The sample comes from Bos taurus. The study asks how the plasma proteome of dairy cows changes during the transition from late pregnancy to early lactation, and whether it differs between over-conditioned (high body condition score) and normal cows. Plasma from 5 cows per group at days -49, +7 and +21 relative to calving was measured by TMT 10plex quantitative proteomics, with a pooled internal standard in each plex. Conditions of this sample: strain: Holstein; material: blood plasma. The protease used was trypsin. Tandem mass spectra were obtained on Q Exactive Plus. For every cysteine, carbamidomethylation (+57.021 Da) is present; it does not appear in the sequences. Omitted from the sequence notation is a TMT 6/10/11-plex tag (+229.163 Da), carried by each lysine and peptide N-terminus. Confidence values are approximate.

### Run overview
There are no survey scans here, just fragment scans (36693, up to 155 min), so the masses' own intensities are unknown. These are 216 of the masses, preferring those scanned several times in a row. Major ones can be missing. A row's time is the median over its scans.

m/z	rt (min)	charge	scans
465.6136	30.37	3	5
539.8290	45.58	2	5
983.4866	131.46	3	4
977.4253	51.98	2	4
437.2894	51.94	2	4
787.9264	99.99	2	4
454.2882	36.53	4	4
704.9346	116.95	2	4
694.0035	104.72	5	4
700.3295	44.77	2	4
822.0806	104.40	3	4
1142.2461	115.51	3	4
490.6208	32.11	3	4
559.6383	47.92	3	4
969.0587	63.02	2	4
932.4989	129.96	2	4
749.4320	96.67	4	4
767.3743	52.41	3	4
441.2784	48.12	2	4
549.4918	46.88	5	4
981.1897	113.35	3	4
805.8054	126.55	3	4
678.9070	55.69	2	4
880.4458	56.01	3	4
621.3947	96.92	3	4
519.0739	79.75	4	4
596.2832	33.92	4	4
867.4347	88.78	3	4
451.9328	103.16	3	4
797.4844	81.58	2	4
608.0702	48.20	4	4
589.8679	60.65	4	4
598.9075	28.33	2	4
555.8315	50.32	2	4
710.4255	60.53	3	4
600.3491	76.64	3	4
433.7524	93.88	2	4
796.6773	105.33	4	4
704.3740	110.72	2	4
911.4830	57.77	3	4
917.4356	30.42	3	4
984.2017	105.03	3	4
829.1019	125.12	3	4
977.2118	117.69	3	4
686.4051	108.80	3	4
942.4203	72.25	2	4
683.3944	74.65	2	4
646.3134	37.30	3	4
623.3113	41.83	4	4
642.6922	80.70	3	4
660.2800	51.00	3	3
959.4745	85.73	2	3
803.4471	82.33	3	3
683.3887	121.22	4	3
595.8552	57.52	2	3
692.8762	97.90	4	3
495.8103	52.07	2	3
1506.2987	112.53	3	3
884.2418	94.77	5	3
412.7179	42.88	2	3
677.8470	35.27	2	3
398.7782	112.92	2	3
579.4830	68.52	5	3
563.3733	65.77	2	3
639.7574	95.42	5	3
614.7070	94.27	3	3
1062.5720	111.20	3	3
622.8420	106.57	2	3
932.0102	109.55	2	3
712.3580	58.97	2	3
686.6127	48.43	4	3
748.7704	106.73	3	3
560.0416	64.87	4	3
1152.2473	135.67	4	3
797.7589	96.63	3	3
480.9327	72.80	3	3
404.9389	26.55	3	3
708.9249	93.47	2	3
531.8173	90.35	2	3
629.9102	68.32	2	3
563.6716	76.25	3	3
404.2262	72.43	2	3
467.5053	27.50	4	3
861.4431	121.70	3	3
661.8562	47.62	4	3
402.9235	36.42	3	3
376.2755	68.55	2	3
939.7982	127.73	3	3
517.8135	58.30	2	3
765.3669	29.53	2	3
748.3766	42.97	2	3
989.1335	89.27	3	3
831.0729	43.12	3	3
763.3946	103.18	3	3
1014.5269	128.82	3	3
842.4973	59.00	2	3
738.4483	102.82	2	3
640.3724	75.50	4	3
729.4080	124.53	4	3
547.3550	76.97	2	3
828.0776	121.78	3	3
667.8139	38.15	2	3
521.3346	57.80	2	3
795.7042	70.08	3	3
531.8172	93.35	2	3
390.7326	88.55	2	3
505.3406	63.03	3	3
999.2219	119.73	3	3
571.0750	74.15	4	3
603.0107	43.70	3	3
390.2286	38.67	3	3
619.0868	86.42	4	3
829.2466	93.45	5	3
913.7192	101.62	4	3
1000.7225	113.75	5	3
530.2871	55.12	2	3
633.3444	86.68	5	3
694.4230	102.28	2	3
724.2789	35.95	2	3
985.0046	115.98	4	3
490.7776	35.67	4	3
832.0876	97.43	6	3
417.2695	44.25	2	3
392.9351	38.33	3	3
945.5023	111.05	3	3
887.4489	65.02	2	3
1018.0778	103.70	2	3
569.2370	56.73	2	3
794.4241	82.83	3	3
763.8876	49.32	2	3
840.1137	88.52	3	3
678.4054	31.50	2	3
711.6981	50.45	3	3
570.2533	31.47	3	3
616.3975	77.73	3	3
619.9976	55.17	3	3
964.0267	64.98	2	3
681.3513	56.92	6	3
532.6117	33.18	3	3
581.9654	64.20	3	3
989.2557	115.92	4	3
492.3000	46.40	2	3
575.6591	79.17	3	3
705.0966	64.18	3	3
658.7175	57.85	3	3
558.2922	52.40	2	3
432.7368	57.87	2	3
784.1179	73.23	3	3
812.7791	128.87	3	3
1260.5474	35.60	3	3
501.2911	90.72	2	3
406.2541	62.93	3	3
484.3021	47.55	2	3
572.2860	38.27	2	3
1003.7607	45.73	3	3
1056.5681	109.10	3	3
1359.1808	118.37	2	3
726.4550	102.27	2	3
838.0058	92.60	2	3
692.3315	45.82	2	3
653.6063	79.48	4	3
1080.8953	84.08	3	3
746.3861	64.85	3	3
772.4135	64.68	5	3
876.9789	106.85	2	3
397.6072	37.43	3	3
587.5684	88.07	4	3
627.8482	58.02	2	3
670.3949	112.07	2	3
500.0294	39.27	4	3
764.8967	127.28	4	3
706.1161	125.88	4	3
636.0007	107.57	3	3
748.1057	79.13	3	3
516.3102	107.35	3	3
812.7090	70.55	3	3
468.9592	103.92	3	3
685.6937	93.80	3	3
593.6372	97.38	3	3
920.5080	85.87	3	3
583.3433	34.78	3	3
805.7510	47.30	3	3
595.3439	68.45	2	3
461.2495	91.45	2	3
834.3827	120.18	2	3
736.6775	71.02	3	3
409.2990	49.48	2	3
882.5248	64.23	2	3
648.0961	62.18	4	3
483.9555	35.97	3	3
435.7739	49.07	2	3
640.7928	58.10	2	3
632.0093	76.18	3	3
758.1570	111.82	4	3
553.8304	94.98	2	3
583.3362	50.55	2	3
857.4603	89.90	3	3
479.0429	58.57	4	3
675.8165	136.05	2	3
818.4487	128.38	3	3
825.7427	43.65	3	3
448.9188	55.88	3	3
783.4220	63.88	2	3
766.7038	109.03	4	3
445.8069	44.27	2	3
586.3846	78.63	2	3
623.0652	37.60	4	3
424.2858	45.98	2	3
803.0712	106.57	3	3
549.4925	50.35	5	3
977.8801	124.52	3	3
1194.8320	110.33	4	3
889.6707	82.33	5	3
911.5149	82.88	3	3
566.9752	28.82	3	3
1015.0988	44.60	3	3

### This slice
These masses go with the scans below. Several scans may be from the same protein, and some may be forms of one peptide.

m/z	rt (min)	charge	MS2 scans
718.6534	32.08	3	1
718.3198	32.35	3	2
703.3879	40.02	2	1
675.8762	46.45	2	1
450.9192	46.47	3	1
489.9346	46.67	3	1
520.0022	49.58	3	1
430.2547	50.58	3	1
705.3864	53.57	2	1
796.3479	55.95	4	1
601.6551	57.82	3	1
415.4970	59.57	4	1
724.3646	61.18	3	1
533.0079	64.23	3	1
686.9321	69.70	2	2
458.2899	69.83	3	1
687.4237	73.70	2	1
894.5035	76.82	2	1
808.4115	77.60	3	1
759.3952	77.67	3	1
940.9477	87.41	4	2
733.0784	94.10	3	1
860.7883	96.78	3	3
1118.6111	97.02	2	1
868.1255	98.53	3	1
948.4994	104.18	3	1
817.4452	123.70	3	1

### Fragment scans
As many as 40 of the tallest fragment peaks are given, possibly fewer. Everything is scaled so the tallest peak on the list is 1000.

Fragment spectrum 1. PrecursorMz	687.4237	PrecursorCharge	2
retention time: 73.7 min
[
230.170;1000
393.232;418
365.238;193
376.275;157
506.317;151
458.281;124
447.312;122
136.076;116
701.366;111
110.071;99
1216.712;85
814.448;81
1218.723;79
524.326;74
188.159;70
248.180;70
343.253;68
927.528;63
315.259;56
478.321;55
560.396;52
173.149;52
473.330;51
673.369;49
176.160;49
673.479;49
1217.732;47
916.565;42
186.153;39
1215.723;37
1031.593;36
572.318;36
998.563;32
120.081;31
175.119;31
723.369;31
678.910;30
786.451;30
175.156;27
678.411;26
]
Peak assignments: 376.28 y1 +K; 447.31 y2 +A; 560.40 y3 +L; 673.48 y4 +L; 916.57 y6 +NE; 1031.59 y7 +N[Deamidated]; 343.25 b1 +L; 458.28 b2 +N[Deamidated]; 572.32 b3 +N; 701.37 b4 +E; 814.45 b5 +L; 927.53 b6 +L; 998.56 b7 +A; 315.26 a1; 673.37 a4; 786.45 a5; 678.41 prec-H2O(2+); 678.91 prec-NH3(2+); 230.17 tag ion
Putative peptide: LN[Deamidated]NELLAK
ID confidence: 99%
Source protein: Alpha-1-antiproteinase (SERPINA1, P34955)

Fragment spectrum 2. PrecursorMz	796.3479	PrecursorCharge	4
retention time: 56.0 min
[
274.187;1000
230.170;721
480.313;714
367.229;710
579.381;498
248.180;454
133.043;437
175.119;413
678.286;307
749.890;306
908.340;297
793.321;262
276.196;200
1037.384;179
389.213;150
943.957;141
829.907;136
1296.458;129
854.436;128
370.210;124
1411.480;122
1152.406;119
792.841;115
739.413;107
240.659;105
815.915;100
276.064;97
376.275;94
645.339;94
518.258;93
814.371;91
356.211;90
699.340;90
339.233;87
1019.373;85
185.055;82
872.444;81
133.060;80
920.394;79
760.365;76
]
Peak assignments: 175.12 y1 +R; 274.19 y2 +V; 389.21 y3 +D; 518.26 y4 +E; 678.29 y5 +C; 793.32 y6 +D; 908.34 y7 +D; 1037.38 y8 +E; 1152.41 y9 +D; 1296.46 y11 +GS; 1411.48 y12 +D; 367.23 b1 +H; 480.31 b2 +L; 240.66 b2(2+); 579.38 b3 +V; 739.41 b4 +C; 370.21 b4(2+); 854.44 b5 +N[Deamidated]; 749.89 b9(2+); 829.91 b10(2+) +C; 943.96 b12(2+) +LD; 1019.37 y8-H2O; 339.23 a1; 276.06 int CN[Deamidated]; 645.34 int N[Deamidated]GDK; 133.04 imm C(cam); 230.17 tag ion
Putative peptide: HLVCN[Deamidated]GDKDCLDGSDEDDCEDVR
ID confidence: 98%
Source protein: Complement C8 alpha chain (C8A, F1MX87)

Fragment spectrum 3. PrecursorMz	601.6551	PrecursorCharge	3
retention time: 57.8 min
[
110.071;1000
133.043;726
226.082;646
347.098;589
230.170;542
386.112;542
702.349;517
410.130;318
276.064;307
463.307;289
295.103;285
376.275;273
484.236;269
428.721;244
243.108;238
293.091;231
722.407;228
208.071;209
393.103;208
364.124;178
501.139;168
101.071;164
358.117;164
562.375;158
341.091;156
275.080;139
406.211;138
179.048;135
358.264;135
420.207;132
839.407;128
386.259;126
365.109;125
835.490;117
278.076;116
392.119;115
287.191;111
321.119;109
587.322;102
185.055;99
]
Peak assignments: 376.28 y1 +K; 463.31 y2 +S; 562.38 y3 +V; 722.41 y4 +C; 835.49 y5 +L; 587.32 b3 +LED; 702.35 b4 +D; 839.41 b5 +H; 420.21 b5(2+); 484.24 b6(2+) +Q; 358.26 y1-H2O; 101.07 imm Q; 110.07 imm H; 133.04 imm C(cam); 230.17 tag ion
Putative peptide: LEDDHQLCVSK with an M+1 precursor
ID confidence: 99%
Source protein: Vitamin K-dependent protein C (PROC, P00745)

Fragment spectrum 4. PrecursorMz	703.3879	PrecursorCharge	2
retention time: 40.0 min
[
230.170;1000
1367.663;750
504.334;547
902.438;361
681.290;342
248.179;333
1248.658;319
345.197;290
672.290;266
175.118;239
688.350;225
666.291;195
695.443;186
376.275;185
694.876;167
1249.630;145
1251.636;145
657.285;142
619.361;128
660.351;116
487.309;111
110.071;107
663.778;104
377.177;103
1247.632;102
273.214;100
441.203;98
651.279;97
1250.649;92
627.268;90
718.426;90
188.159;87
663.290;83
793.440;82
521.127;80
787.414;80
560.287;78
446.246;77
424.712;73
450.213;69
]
Peak assignments: 376.28 y1 +K; 504.33 y2 +Q; 619.36 y3 +D; 718.43 y4 +V; 345.20 b1 +D; 446.25 b2 +T; 560.29 b3 +N; 688.35 b4 +Q; 787.41 b5 +V; 902.44 b6 +D; 487.31 y2-NH3; 660.35 a4; 694.88 prec-NH3(2+); 230.17 tag ion
Putative peptide: DTNQVDQK
ID confidence: 99%
Source protein: Vitamin K-dependent protein C (PROC, P00745)

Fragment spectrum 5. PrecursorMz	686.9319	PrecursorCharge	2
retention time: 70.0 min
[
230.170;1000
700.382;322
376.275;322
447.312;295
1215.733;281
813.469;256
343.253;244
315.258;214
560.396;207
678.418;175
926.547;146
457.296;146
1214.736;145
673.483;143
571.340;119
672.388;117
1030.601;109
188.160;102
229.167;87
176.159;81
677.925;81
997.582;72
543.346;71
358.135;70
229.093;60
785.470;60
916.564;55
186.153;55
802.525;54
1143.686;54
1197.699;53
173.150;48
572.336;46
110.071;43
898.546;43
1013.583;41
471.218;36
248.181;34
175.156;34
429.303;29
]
Against scan 1, the neutral mass is about 0.98 Da lighter. Recurring here: scan 1's b1, y1, y2, y3, y4 and y6. Moved by the same mass: that scan's b2 to 457.30, b3 to 571.34, b4 to 700.38, b5 to 813.47, b6 to 926.55.
Peak assignments: 376.28 y1 +K; 447.31 y2 +A; 560.40 y3 +L; 673.48 y4 +L; 802.53 y5 +E; 916.56 y6 +N; 1030.60 y7 +N; 343.25 b1 +L; 457.30 b2 +N; 571.34 b3 +N; 700.38 b4 +E; 813.47 b5 +L; 926.55 b6 +L; 997.58 b7 +A; 1013.58 y7-NH3; 315.26 a1; 429.30 a2; 543.35 a3; 672.39 a4; 785.47 a5; 677.93 prec-H2O(2+); 678.42 prec-NH3(2+); 229.09 int NN; 358.14 int NNE; 471.22 int NNEL; 230.17 tag ion
Putative peptide: LNNELLAK
ID confidence: 99%
Source protein: Alpha-1-antiproteinase (SERPINA1, P34955)

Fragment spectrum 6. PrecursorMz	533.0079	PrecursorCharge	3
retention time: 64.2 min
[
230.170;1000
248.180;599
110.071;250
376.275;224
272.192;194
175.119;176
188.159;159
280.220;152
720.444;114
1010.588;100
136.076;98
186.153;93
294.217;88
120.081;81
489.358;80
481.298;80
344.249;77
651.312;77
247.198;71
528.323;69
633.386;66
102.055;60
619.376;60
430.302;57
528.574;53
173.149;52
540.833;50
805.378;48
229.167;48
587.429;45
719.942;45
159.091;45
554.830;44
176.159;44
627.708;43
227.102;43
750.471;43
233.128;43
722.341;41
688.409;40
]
Peak assignments: 376.28 y1 +K; 489.36 y2 +L; 750.47 y4 +NF; 1010.59 y6 +PY; 587.43 b1 +K; 294.22 b1(2+); 481.30 b4(2+) +PYN; 554.83 b5(2+) +F; 120.08 imm F; 136.08 imm Y; 230.17 tag ion
Putative peptide: KPYNFLK
ID confidence: 99%
Source protein: Complement C8 alpha chain (C8A, F1MX87)

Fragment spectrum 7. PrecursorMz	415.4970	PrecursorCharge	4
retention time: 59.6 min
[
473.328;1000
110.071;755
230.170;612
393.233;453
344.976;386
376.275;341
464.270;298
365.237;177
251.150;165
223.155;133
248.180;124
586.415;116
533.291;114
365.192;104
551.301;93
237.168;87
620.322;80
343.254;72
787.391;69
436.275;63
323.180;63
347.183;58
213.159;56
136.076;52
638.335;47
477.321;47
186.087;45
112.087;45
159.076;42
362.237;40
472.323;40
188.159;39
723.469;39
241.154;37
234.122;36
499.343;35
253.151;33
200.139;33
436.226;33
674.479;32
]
Peak assignments: 376.28 y1 +K; 473.33 y2 +P; 237.17 y2(2+); 586.42 y3 +L; 723.47 y4 +H; 362.24 y4(2+); 393.23 b1 +Y; 464.27 b2 +A; 551.30 b3 +S; 638.34 b4 +S; 533.29 b3-H2O; 620.32 b4-H2O; 365.24 a1; 436.28 a2; 159.08 int AS; 186.09 int AN; 223.16 int LH-CO; 251.15 int LH; 365.19 int NLH; 110.07 imm H; 136.08 imm Y; 230.17 tag ion
Putative peptide: YASSANLHLPK
ID confidence: 99%
Source protein: Alpha-1-antiproteinase (SERPINA1, P34955)

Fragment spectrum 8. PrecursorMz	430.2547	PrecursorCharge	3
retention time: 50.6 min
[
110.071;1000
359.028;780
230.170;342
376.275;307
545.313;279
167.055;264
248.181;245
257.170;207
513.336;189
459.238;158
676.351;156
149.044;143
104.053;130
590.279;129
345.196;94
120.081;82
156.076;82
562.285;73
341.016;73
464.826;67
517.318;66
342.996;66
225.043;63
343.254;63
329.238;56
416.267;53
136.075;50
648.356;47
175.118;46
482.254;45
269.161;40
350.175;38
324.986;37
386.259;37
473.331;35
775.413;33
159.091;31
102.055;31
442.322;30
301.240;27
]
Peak assignments: 376.28 y1 +K; 513.34 y2 +H; 257.17 y2(2+); 329.24 b1 +V; 416.27 b2 +S; 545.31 b3 +E; 676.35 b4 +M; 775.41 b5 +V; 301.24 a1; 517.32 a3; 648.36 a4; 102.06 imm E; 104.05 imm M; 110.07 imm H; 230.17 tag ion
Putative peptide: VSEMVHK with an M+1 precursor
ID confidence: 99%
Source protein: Plasma serine protease inhibitor (SERPINA5, Q9N2I2)

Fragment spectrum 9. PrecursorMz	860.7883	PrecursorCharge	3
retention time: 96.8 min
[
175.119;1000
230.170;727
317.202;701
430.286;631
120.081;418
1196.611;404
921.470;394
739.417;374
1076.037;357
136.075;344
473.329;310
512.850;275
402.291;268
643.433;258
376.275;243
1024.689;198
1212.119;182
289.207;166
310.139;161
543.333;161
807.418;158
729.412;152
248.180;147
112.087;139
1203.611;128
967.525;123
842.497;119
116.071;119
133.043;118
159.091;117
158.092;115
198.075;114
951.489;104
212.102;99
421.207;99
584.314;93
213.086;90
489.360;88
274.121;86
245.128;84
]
Peak assignments: 175.12 y1 +R; 1196.61 y9; 807.42 y12(2+) +FNR; 921.47 y14(2+) +VE; 1076.04 y17(2+) +PPD; 317.20 b1 +S; 430.29 b2 +L; 739.42 b5 +PPD; 967.53 b7 +VE; 951.49 b14(2+); 1203.61 b18(2+); 158.09 y1-NH3; 289.21 a1; 402.29 a2; 213.09 int PD; 245.13 int PF; 274.12 int LC; 310.14 int PPD; 112.09 imm R-NH3; 120.08 imm F; 133.04 imm C(cam); 136.08 imm Y; 230.17 tag ion
Putative peptide: SLPPDVEFNRPFLCILYDR
ID confidence: 90%
Source protein: Alpha-1-antiproteinase (SERPINA1, P34955)

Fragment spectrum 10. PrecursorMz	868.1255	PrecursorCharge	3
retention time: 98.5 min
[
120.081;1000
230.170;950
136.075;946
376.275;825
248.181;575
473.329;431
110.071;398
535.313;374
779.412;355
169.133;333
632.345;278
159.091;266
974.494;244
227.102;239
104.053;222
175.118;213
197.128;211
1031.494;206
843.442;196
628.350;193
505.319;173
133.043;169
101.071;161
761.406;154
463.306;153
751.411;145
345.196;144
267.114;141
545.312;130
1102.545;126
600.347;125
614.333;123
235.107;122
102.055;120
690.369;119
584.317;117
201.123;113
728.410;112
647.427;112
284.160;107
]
Peak assignments: 175.12 y1 +R; 974.49 y8; 1102.55 y9 +Q; 535.31 b7(2+); 628.35 b9(2+) +EG; 101.07 imm Q; 102.06 imm E; 104.05 imm M; 230.17 tag ion
Putative peptide: RENIVLDEGMLQSLMELPER with an M+1 precursor
ID confidence: 75%
Source protein: Complement C8 alpha chain (C8A, F1MX87), if the peptide is right

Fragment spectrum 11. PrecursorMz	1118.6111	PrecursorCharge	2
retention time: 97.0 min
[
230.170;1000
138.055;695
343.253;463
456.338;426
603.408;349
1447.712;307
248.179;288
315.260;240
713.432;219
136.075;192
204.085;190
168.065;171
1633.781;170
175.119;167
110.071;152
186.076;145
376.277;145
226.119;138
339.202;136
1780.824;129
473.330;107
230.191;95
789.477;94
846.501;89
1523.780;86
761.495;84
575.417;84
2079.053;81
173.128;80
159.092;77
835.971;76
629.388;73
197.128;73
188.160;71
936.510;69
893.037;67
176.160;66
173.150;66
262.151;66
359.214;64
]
Peak assignments: 175.12 y1 +R; 262.15 y2 +S; 713.43 y6; 1447.71 y15; 1633.78 y16 +W; 343.25 b1 +L; 456.34 b2 +L; 603.41 b3 +F; 789.48 b4 +W; 846.50 b5 +G; 1523.78 b13; 315.26 a1; 575.42 a3; 761.50 a4; 226.12 int QP; 339.20 int PQL; 136.08 imm Y; 159.09 imm W; 230.17 tag ion
Putative peptide: LLFWGGSYGGAGQPQLISR
ID confidence: 90%
Source protein: Vitronectin (VTN, Q3ZBS7)

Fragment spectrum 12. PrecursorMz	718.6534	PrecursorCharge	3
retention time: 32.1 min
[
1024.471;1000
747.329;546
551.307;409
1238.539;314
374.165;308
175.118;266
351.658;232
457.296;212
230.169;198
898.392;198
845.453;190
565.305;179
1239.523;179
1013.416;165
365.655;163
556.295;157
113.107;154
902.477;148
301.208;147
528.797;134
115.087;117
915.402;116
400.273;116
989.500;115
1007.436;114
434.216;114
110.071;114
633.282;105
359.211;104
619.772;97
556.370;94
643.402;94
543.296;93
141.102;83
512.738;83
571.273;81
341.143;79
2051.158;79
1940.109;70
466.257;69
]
Peak assignments: 175.12 y1 +R; 466.26 y4 +PGH; 898.39 y9; 1013.42 y10 +N[Deamidated]; 1238.54 y12 +PQ; 619.77 y12(2+); 359.21 b1 +E; 633.28 b3 +CN; 747.33 b4 +N; 915.40 b6 +PA; 341.14 int PQN[Deamidated]; 110.07 imm H; 230.17 tag ion
Putative peptide: ECNNPAPQN[Deamidated]GGASCPGHR with an M+1 precursor
ID confidence: 75%
Source protein: Complement C8 alpha chain (C8A, F1MX87), if the peptide is right

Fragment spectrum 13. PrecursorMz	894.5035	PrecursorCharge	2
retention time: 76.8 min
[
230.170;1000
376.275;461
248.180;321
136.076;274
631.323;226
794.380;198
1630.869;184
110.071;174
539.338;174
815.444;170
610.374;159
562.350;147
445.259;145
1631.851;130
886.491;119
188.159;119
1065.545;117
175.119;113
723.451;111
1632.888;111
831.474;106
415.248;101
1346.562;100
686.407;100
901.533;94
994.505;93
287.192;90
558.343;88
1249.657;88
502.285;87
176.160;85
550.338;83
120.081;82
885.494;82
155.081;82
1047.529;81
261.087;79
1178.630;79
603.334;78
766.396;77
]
Peak assignments: 376.28 y1 +K; 539.34 y2 +Y; 610.37 y3 +A; 723.45 y4 +L; 287.19 b1 +G; 415.25 b3 +GA; 502.29 b4 +S; 631.32 b5 +E; 794.38 b6 +Y; 994.51 b8 +VT; 1065.55 b9 +A; 1178.63 b10 +L; 1249.66 b11 +A; 1047.53 b9-H2O; 766.40 a6; 885.49 prec-H2O(2+); 136.08 imm Y; 230.17 tag ion
Putative peptide: GGASEYVTALAYK
ID confidence: 99%
Source protein: Complement component C8 beta chain (C8B, A0AAA9TJ14)

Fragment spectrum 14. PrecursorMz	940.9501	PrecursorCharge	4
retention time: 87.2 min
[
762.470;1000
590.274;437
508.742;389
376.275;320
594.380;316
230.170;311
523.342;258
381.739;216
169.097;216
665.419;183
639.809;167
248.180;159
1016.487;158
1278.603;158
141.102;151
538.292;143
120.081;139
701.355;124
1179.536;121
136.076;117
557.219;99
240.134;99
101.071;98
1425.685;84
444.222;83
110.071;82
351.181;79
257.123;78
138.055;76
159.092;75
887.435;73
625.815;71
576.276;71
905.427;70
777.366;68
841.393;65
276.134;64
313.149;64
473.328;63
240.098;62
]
Peak assignments: 376.28 y1 +K; 523.34 y2 +F; 594.38 y3 +A; 665.42 y4 +A; 762.47 y5 +P; 381.74 y5(2+); 538.29 b3 +GNH; 701.36 b4 +Y; 351.18 b4(2+); 887.44 b5 +W; 444.22 b5(2+); 508.74 b6(2+) +E; 1179.54 b7 +Y; 590.27 b7(2+); 1278.60 b8 +V; 639.81 b8(2+); 1425.69 b9 +F; 777.37 b10(2+) +Q; 841.39 b11(2+) +Q; 905.43 b12(2+) +Q; 141.10 int PA-CO; 169.10 int PA; 240.13 int PAA; 257.12 int QQ; 276.13 int FQ; 313.15 int QPS; 557.22 int PSQED; 101.07 imm Q; 110.07 imm H; 120.08 imm F; 136.08 imm Y; 159.09 imm W; 230.17 tag ion
Putative peptide: GNHYWEYVFQQQPSQEDCEGSSLPAAFK
ID confidence: 99%
Source protein: Vitronectin (VTN, Q3ZBS7)

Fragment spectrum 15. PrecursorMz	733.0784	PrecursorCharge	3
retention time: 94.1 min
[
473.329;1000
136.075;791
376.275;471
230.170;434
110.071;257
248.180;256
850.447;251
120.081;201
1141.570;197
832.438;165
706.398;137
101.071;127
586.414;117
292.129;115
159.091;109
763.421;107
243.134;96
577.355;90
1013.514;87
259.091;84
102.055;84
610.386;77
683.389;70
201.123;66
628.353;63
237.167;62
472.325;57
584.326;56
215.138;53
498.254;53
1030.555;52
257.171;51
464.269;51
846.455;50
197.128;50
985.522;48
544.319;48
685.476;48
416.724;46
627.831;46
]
Peak assignments: 376.28 y1 +K; 473.33 y2 +P; 237.17 y2(2+); 586.41 y3 +L; 685.48 y4 +V; 464.27 b2 +FS; 577.36 b3 +I; 706.40 b4 +E; 763.42 b5 +G; 850.45 b6 +S; 1013.51 b7 +Y; 1141.57 b8 +Q; 832.44 b6-H2O; 985.52 a7; 201.12 int SI; 215.14 int IE-CO; 243.13 int IE; 259.09 int EE; 292.13 int YQ; 101.07 imm Q; 102.06 imm E; 120.08 imm F; 136.08 imm Y; 230.17 tag ion
Putative peptide: FSIEGSYQLEEVLPK
ID confidence: 99%
Source protein: Plasma serine protease inhibitor (SERPINA5, Q9N2I2)

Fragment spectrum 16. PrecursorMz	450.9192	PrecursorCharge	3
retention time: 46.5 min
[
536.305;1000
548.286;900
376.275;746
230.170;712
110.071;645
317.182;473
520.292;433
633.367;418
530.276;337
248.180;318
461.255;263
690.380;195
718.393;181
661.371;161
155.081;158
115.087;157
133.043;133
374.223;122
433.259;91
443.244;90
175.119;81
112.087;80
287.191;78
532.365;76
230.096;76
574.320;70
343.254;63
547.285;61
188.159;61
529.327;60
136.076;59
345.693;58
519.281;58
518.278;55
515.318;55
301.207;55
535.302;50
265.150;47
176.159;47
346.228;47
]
Peak assignments: 376.28 y1 +K; 536.31 y2 +C; 317.18 y3(2+) +P; 690.38 y4 +G; 345.69 y4(2+); 287.19 b1 +G; 374.22 b2 +S; 461.26 b3 +S; 548.29 b4 +S; 661.37 b5 +L; 718.39 b6 +G; 519.28 y2-NH3; 443.24 b3-H2O; 530.28 b4-H2O; 346.23 a2; 433.26 a3; 520.29 a4; 155.08 int GP; 133.04 imm C(cam); 230.17 tag ion
Putative peptide: GSSSLGPCK
ID confidence: 99%
Source protein: Complement C8 alpha chain (C8A, F1MX87)

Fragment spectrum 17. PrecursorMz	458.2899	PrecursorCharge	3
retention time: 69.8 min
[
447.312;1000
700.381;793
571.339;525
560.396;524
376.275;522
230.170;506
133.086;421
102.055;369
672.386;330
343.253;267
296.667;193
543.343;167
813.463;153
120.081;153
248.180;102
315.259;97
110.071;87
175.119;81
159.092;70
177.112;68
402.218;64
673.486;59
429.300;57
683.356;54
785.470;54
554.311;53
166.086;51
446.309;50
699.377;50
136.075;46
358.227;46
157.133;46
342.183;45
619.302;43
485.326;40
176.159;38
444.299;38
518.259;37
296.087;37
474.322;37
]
Same neutral mass as scan 5, in a different charge state and at about the same time. The peaks in common include scan 5's b1, b3, b4, b5, y1, y2, y3 and y4.
Peak assignments: 376.28 y1 +K; 447.31 y2 +A; 560.40 y3 +L; 673.49 y4 +L; 343.25 b1 +L; 571.34 b3 +NN; 700.38 b4 +E; 813.46 b5 +L; 554.31 b3-NH3; 683.36 b4-NH3; 315.26 a1; 429.30 a2; 543.34 a3; 672.39 a4; 785.47 a5; 102.06 imm E; 230.17 tag ion
Putative peptide: LNNELLAK
ID confidence: 99%
Source protein: Alpha-1-antiproteinase (SERPINA1, P34955)

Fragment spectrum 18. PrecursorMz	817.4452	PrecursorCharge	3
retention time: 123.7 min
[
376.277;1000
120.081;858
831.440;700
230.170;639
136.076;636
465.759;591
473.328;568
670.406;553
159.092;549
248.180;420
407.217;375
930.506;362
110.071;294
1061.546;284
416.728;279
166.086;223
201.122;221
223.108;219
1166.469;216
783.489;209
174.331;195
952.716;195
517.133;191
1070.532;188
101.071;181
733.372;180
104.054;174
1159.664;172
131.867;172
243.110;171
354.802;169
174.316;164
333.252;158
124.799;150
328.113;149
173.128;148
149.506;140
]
Peak assignments: 376.28 y1 +K; 670.41 y3 +FF; 783.49 y4 +I; 1159.66 y7 +VNY; 831.44 b6; 930.51 b7 +V; 1061.55 b8 +M; 101.07 imm Q; 104.05 imm M; 120.08 imm F; 136.08 imm Y; 230.17 tag ion
Putative peptide: SLDGTQVMVMVNYIFFK
ID confidence: 90%
Source protein: Plasma serine protease inhibitor (SERPINA5, Q9N2I2)

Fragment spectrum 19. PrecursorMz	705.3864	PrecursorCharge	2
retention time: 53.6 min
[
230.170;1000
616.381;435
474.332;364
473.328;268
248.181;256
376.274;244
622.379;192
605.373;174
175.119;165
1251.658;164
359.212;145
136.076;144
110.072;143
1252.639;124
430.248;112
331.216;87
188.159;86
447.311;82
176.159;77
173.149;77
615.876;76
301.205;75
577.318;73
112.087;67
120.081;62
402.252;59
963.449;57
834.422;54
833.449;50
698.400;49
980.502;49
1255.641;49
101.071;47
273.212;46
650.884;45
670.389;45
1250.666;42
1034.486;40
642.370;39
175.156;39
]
Peak assignments: 376.27 y1 +K; 447.31 y2 +A; 833.45 y5 +EQE; 980.50 y6 +F; 359.21 b1 +E; 430.25 b2 +A; 577.32 b3 +F; 834.42 b5 +EQ; 963.45 b6 +E; 1034.49 b7 +A; 331.22 a1; 402.25 a2; 101.07 imm Q; 120.08 imm F; 230.17 tag ion
Putative peptide: EAFEQEAK
ID confidence: 99%
Source protein: Acidic mammalian chitinase (CHIA, Q95M17)

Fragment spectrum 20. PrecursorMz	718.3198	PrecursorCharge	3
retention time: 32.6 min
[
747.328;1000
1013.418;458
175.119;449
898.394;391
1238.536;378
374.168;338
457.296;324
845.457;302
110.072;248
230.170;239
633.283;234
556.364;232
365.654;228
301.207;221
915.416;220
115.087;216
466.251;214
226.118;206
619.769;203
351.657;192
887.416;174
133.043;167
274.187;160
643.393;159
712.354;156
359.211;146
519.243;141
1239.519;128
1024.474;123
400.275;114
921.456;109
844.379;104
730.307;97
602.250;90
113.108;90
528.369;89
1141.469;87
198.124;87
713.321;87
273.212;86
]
Peak assignments: 175.12 y1 +R; 466.25 y4 +PGH; 713.32 y6 +SC; 898.39 y9 +GGA; 1013.42 y10 +N[Deamidated]; 1141.47 y11 +Q; 1238.54 y12 +P; 619.77 y12(2+); 359.21 b1 +E; 519.24 b2 +C; 633.28 b3 +N; 747.33 b4 +N; 844.38 b5 +P; 915.42 b6 +A; 730.31 b4-NH3; 198.12 int PQ-CO; 226.12 int PQ; 110.07 imm H; 133.04 imm C(cam); 230.17 tag ion
Putative peptide: ECNNPAPQN[Deamidated]GGASCPGHR
ID confidence: 99%
Source protein: Complement C8 alpha chain (C8A, F1MX87)

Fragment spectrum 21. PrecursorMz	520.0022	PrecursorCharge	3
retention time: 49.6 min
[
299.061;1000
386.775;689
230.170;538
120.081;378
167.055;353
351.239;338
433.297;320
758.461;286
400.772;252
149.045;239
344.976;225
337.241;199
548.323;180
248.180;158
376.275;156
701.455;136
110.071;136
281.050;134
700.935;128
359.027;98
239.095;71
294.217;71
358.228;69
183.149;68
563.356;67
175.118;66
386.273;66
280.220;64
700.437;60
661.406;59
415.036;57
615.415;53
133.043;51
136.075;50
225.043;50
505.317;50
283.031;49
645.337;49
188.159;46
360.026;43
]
Peak assignments: 376.28 y1 +K; 433.30 y2 +G; 548.32 y3 +D; 661.41 y4 +I; 758.46 y5 +P; 294.22 b1(2+) +K; 351.24 b2(2+) +N; 400.77 b3(2+) +V; 563.36 b6(2+) +PID; 230.17 tag ion
Putative peptide: KNVPIDGK
ID confidence: 99%
Source protein: Complement component C8 beta chain (C8B, A0AAA9TJ14)

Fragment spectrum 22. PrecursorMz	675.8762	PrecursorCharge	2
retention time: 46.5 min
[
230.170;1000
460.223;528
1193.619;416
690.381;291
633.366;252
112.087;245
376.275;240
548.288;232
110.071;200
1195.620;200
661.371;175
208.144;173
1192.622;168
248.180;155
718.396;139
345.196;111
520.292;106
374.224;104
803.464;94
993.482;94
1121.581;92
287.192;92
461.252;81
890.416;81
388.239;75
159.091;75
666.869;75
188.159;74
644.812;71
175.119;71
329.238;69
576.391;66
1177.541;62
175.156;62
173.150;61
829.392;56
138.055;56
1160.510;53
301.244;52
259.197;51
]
Same neutral mass as scan 16, in a different charge state and at about the same time. The peaks in common include that scan's b1, b2, b3, b4, b5, b6, y1 and y4.
Peak assignments: 376.28 y1 +K; 690.38 y4 +GPC; 803.46 y5 +L; 287.19 b1 +G; 374.22 b2 +S; 461.25 b3 +S; 548.29 b4 +S; 661.37 b5 +L; 718.40 b6 +G; 259.20 a1; 520.29 a4; 666.87 prec-H2O(2+); 230.17 tag ion
Putative peptide: GSSSLGPCK
ID confidence: 99%
Source protein: Complement C8 alpha chain (C8A, F1MX87)

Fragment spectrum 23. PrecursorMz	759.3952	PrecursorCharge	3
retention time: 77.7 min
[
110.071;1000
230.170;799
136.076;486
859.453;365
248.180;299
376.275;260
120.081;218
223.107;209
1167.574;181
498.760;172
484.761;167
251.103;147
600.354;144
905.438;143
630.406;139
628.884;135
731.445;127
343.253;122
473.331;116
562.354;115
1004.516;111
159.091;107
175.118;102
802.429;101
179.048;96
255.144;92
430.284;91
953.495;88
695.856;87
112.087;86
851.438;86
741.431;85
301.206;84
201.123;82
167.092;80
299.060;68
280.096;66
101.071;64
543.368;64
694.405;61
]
Peak assignments: 175.12 y1 +R; 905.44 y9; 1004.52 y10 +V; 1167.57 y11 +Y; 343.25 b1 +L; 600.35 b4 +DAA; 802.43 b6 +MA; 859.45 b7 +G; 498.76 b8(2+) +H; 255.14 y2-NH3; 430.28 a2; 110.07 imm H; 112.09 imm R-NH3; 120.08 imm F; 136.08 imm Y; 230.17 tag ion
Putative peptide: LDAAMAGHIYVSGSAPSFPR
ID confidence: 90%
Source protein: Vitronectin (VTN, Q3ZBS7)

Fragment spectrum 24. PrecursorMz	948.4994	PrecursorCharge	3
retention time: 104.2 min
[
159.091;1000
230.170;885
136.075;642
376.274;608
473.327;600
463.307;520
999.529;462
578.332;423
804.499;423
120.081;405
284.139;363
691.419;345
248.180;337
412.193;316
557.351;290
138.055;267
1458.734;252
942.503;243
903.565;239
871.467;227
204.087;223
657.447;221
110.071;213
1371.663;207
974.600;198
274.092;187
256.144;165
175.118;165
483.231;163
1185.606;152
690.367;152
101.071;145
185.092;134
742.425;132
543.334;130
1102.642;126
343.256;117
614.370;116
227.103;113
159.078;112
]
Peak assignments: 376.27 y1 +K; 463.31 y2 +S; 578.33 y3 +D; 691.42 y4 +L; 804.50 y5 +L; 903.57 y6 +V; 974.60 y7 +A; 343.26 b1 +I; 557.35 b3 +VD; 614.37 b4 +G; 742.43 b5 +Q; 871.47 b6 +E; 942.50 b7 +A; 999.53 b8 +G; 1185.61 b9 +W; 1371.66 b11 +GE; 185.09 int SP; 256.14 int PW-CO; 284.14 int PW; 412.19 int PWQ; 483.23 int PWQA; 101.07 imm Q; 159.09 imm W; 230.17 tag ion
Putative peptide: IVDGQEAGWGESPWQAVLLDSK
ID confidence: 90%
Source protein: Vitamin K-dependent protein C (PROC, P00745)

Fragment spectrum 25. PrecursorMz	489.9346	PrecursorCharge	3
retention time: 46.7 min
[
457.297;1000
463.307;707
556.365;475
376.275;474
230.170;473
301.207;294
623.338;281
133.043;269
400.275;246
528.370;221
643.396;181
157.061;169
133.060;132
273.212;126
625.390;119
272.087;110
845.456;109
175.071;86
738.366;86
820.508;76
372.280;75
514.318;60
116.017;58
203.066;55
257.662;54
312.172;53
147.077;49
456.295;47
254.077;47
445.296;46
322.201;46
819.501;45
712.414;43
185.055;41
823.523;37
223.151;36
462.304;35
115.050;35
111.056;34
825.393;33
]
Peak assignments: 376.28 y1 +K; 463.31 y2 +S; 623.34 y3 +C; 312.17 y3(2+); 738.37 y4 +D; 825.39 y5 +S; 301.21 b1 +A; 400.28 b2 +V; 457.30 b3 +G; 556.37 b4 +V; 643.40 b5 +S; 845.46 b7 +SD; 445.30 y2-H2O; 223.15 y2-H2O(2+); 625.39 b5-H2O; 712.41 b6-H2O; 273.21 a1; 372.28 a2; 528.37 a4; 147.08 int SS-CO; 157.06 int SS-H2O; 175.07 int SS; 185.06 int SD-H2O; 203.07 int SD; 133.04 imm C(cam); 230.17 tag ion
Putative peptide: AVGVSSDCSK
ID confidence: 75%

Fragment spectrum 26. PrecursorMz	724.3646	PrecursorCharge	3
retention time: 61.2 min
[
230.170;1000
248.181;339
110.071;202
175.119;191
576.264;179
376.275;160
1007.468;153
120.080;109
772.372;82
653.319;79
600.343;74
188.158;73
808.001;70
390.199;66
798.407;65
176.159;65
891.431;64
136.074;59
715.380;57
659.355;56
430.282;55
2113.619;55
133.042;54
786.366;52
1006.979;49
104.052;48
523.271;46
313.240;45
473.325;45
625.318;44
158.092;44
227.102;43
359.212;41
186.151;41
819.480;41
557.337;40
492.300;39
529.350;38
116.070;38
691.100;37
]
Peak assignments: 175.12 y1 +R; 600.34 y5; 659.36 y9(2+); 798.41 y11(2+) +FM; 891.43 y13(2+) +AD; 390.20 b1 +C; 576.26 b3 +AD; 786.37 b9(2+); 158.09 y1-NH3; 104.05 imm M; 120.08 imm F; 133.04 imm C(cam); 230.17 tag ion
Putative peptide: CADFMAECKPQVTR
ID confidence: 75%
Source protein: Vitronectin (VTN, Q3ZBS7), if the peptide is right

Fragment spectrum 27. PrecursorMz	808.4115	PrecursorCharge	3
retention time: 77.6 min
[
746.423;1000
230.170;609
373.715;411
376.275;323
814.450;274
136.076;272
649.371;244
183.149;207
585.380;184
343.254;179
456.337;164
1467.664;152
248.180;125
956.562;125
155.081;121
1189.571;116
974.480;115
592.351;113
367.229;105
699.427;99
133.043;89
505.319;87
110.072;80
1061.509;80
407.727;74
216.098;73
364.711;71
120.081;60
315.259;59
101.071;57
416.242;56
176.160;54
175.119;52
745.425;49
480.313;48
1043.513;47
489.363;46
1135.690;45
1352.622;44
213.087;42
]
Peak assignments: 376.28 y1 +K; 505.32 y2 +E; 592.35 y3 +S; 649.37 y4 +G; 746.42 y5 +P; 373.72 y5(2+); 956.56 y7 +PI; 343.25 b1 +I; 456.34 b2 +L; 585.38 b3 +E; 699.43 b4 +N; 814.45 b5 +D; 974.48 b6 +C; 1061.51 b7 +S; 1189.57 b8 +Q; 1352.62 b9 +Y; 1467.66 b10 +D; 364.71 y5-H2O(2+); 315.26 a1; 155.08 int PG; 213.09 int DP; 216.10 int SQ; 101.07 imm Q; 133.04 imm C(cam); 136.08 imm Y; 230.17 tag ion
Putative peptide: ILENDCSQYDPIPGSEK
ID confidence: 99%
Source protein: Complement C8 alpha chain (C8A, F1MX87)

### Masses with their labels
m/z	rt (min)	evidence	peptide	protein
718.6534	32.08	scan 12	ECNNPAPQN[Deamidated]GGASCPGHR with an M+1 precursor (uncertain)	C8A, if the peptide is right
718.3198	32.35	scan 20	ECNNPAPQN[Deamidated]GGASCPGHR	C8A
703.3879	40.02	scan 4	DTNQVDQK	PROC
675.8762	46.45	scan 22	GSSSLGPCK	C8A
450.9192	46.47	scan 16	GSSSLGPCK	C8A
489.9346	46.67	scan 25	AVGVSSDCSK (uncertain)	-
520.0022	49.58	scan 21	KNVPIDGK	C8B
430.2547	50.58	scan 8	VSEMVHK with an M+1 precursor	SERPINA5
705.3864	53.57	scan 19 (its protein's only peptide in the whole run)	EAFEQEAK	CHIA (rests on one peptide)
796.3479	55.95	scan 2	HLVCN[Deamidated]GDKDCLDGSDEDDCEDVR	C8A
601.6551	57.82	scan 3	LEDDHQLCVSK with an M+1 precursor	PROC
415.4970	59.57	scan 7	YASSANLHLPK	SERPINA1
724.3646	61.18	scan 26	CADFMAECKPQVTR (uncertain)	VTN, if the peptide is right
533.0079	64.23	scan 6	KPYNFLK	C8A
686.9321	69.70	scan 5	LNNELLAK	SERPINA1
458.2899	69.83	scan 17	LNNELLAK	SERPINA1
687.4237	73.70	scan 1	LN[Deamidated]NELLAK	SERPINA1
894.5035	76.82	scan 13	GGASEYVTALAYK	C8B
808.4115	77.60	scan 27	ILENDCSQYDPIPGSEK	C8A
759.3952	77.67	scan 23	LDAAMAGHIYVSGSAPSFPR	VTN
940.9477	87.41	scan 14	GNHYWEYVFQQQPSQEDCEGSSLPAAFK	VTN
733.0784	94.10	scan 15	FSIEGSYQLEEVLPK	SERPINA5
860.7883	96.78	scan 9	SLPPDVEFNRPFLCILYDR	SERPINA1
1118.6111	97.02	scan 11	LLFWGGSYGGAGQPQLISR	VTN
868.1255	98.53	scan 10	RENIVLDEGMLQSLMELPER with an M+1 precursor (uncertain)	C8A, if the peptide is right
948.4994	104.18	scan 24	IVDGQEAGWGESPWQAVLLDSK	PROC
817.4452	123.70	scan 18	SLDGTQVMVMVNYIFFK	SERPINA5

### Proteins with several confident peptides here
- Scans 1, 5, 7, 9 and 17: 3 peptides of Alpha-1-antiproteinase (SERPINA1, P34955). These scans cover residues 289-296, 302-312 and 381-399 of its 416 residues.
- Scans 2, 6, 16, 20, 22 and 27: 5 peptides of Complement C8 alpha chain (C8A, F1MX87). These scans cover residues 115-154, 211-217, 397-405 and 566-583 of its 589 residues. Scans 10 and 12 may belong here too.
- Scans 3, 4 and 24: 3 peptides of Vitamin K-dependent protein C (PROC, P00745). These scans cover residues 165-175, 197-204 and 211-232 of its 456 residues.
- Scans 8, 15 and 18: 3 peptides of Plasma serine protease inhibitor (SERPINA5, Q9N2I2). These scans cover residues 186-202, 302-316 and 340-346 of its 404 residues.
- Scans 11, 14 and 23: 3 peptides of Vitronectin (VTN, Q3ZBS7). These scans cover residues 272-299, 315-333 and 342-361 of its 476 residues. Scan 26 may belong here too.
- Scans 13 and 21: 2 peptides of Complement component C8 beta chain (C8B, A0AAA9TJ14). These scans cover residues 429-441 and 540-547 of its 590 residues.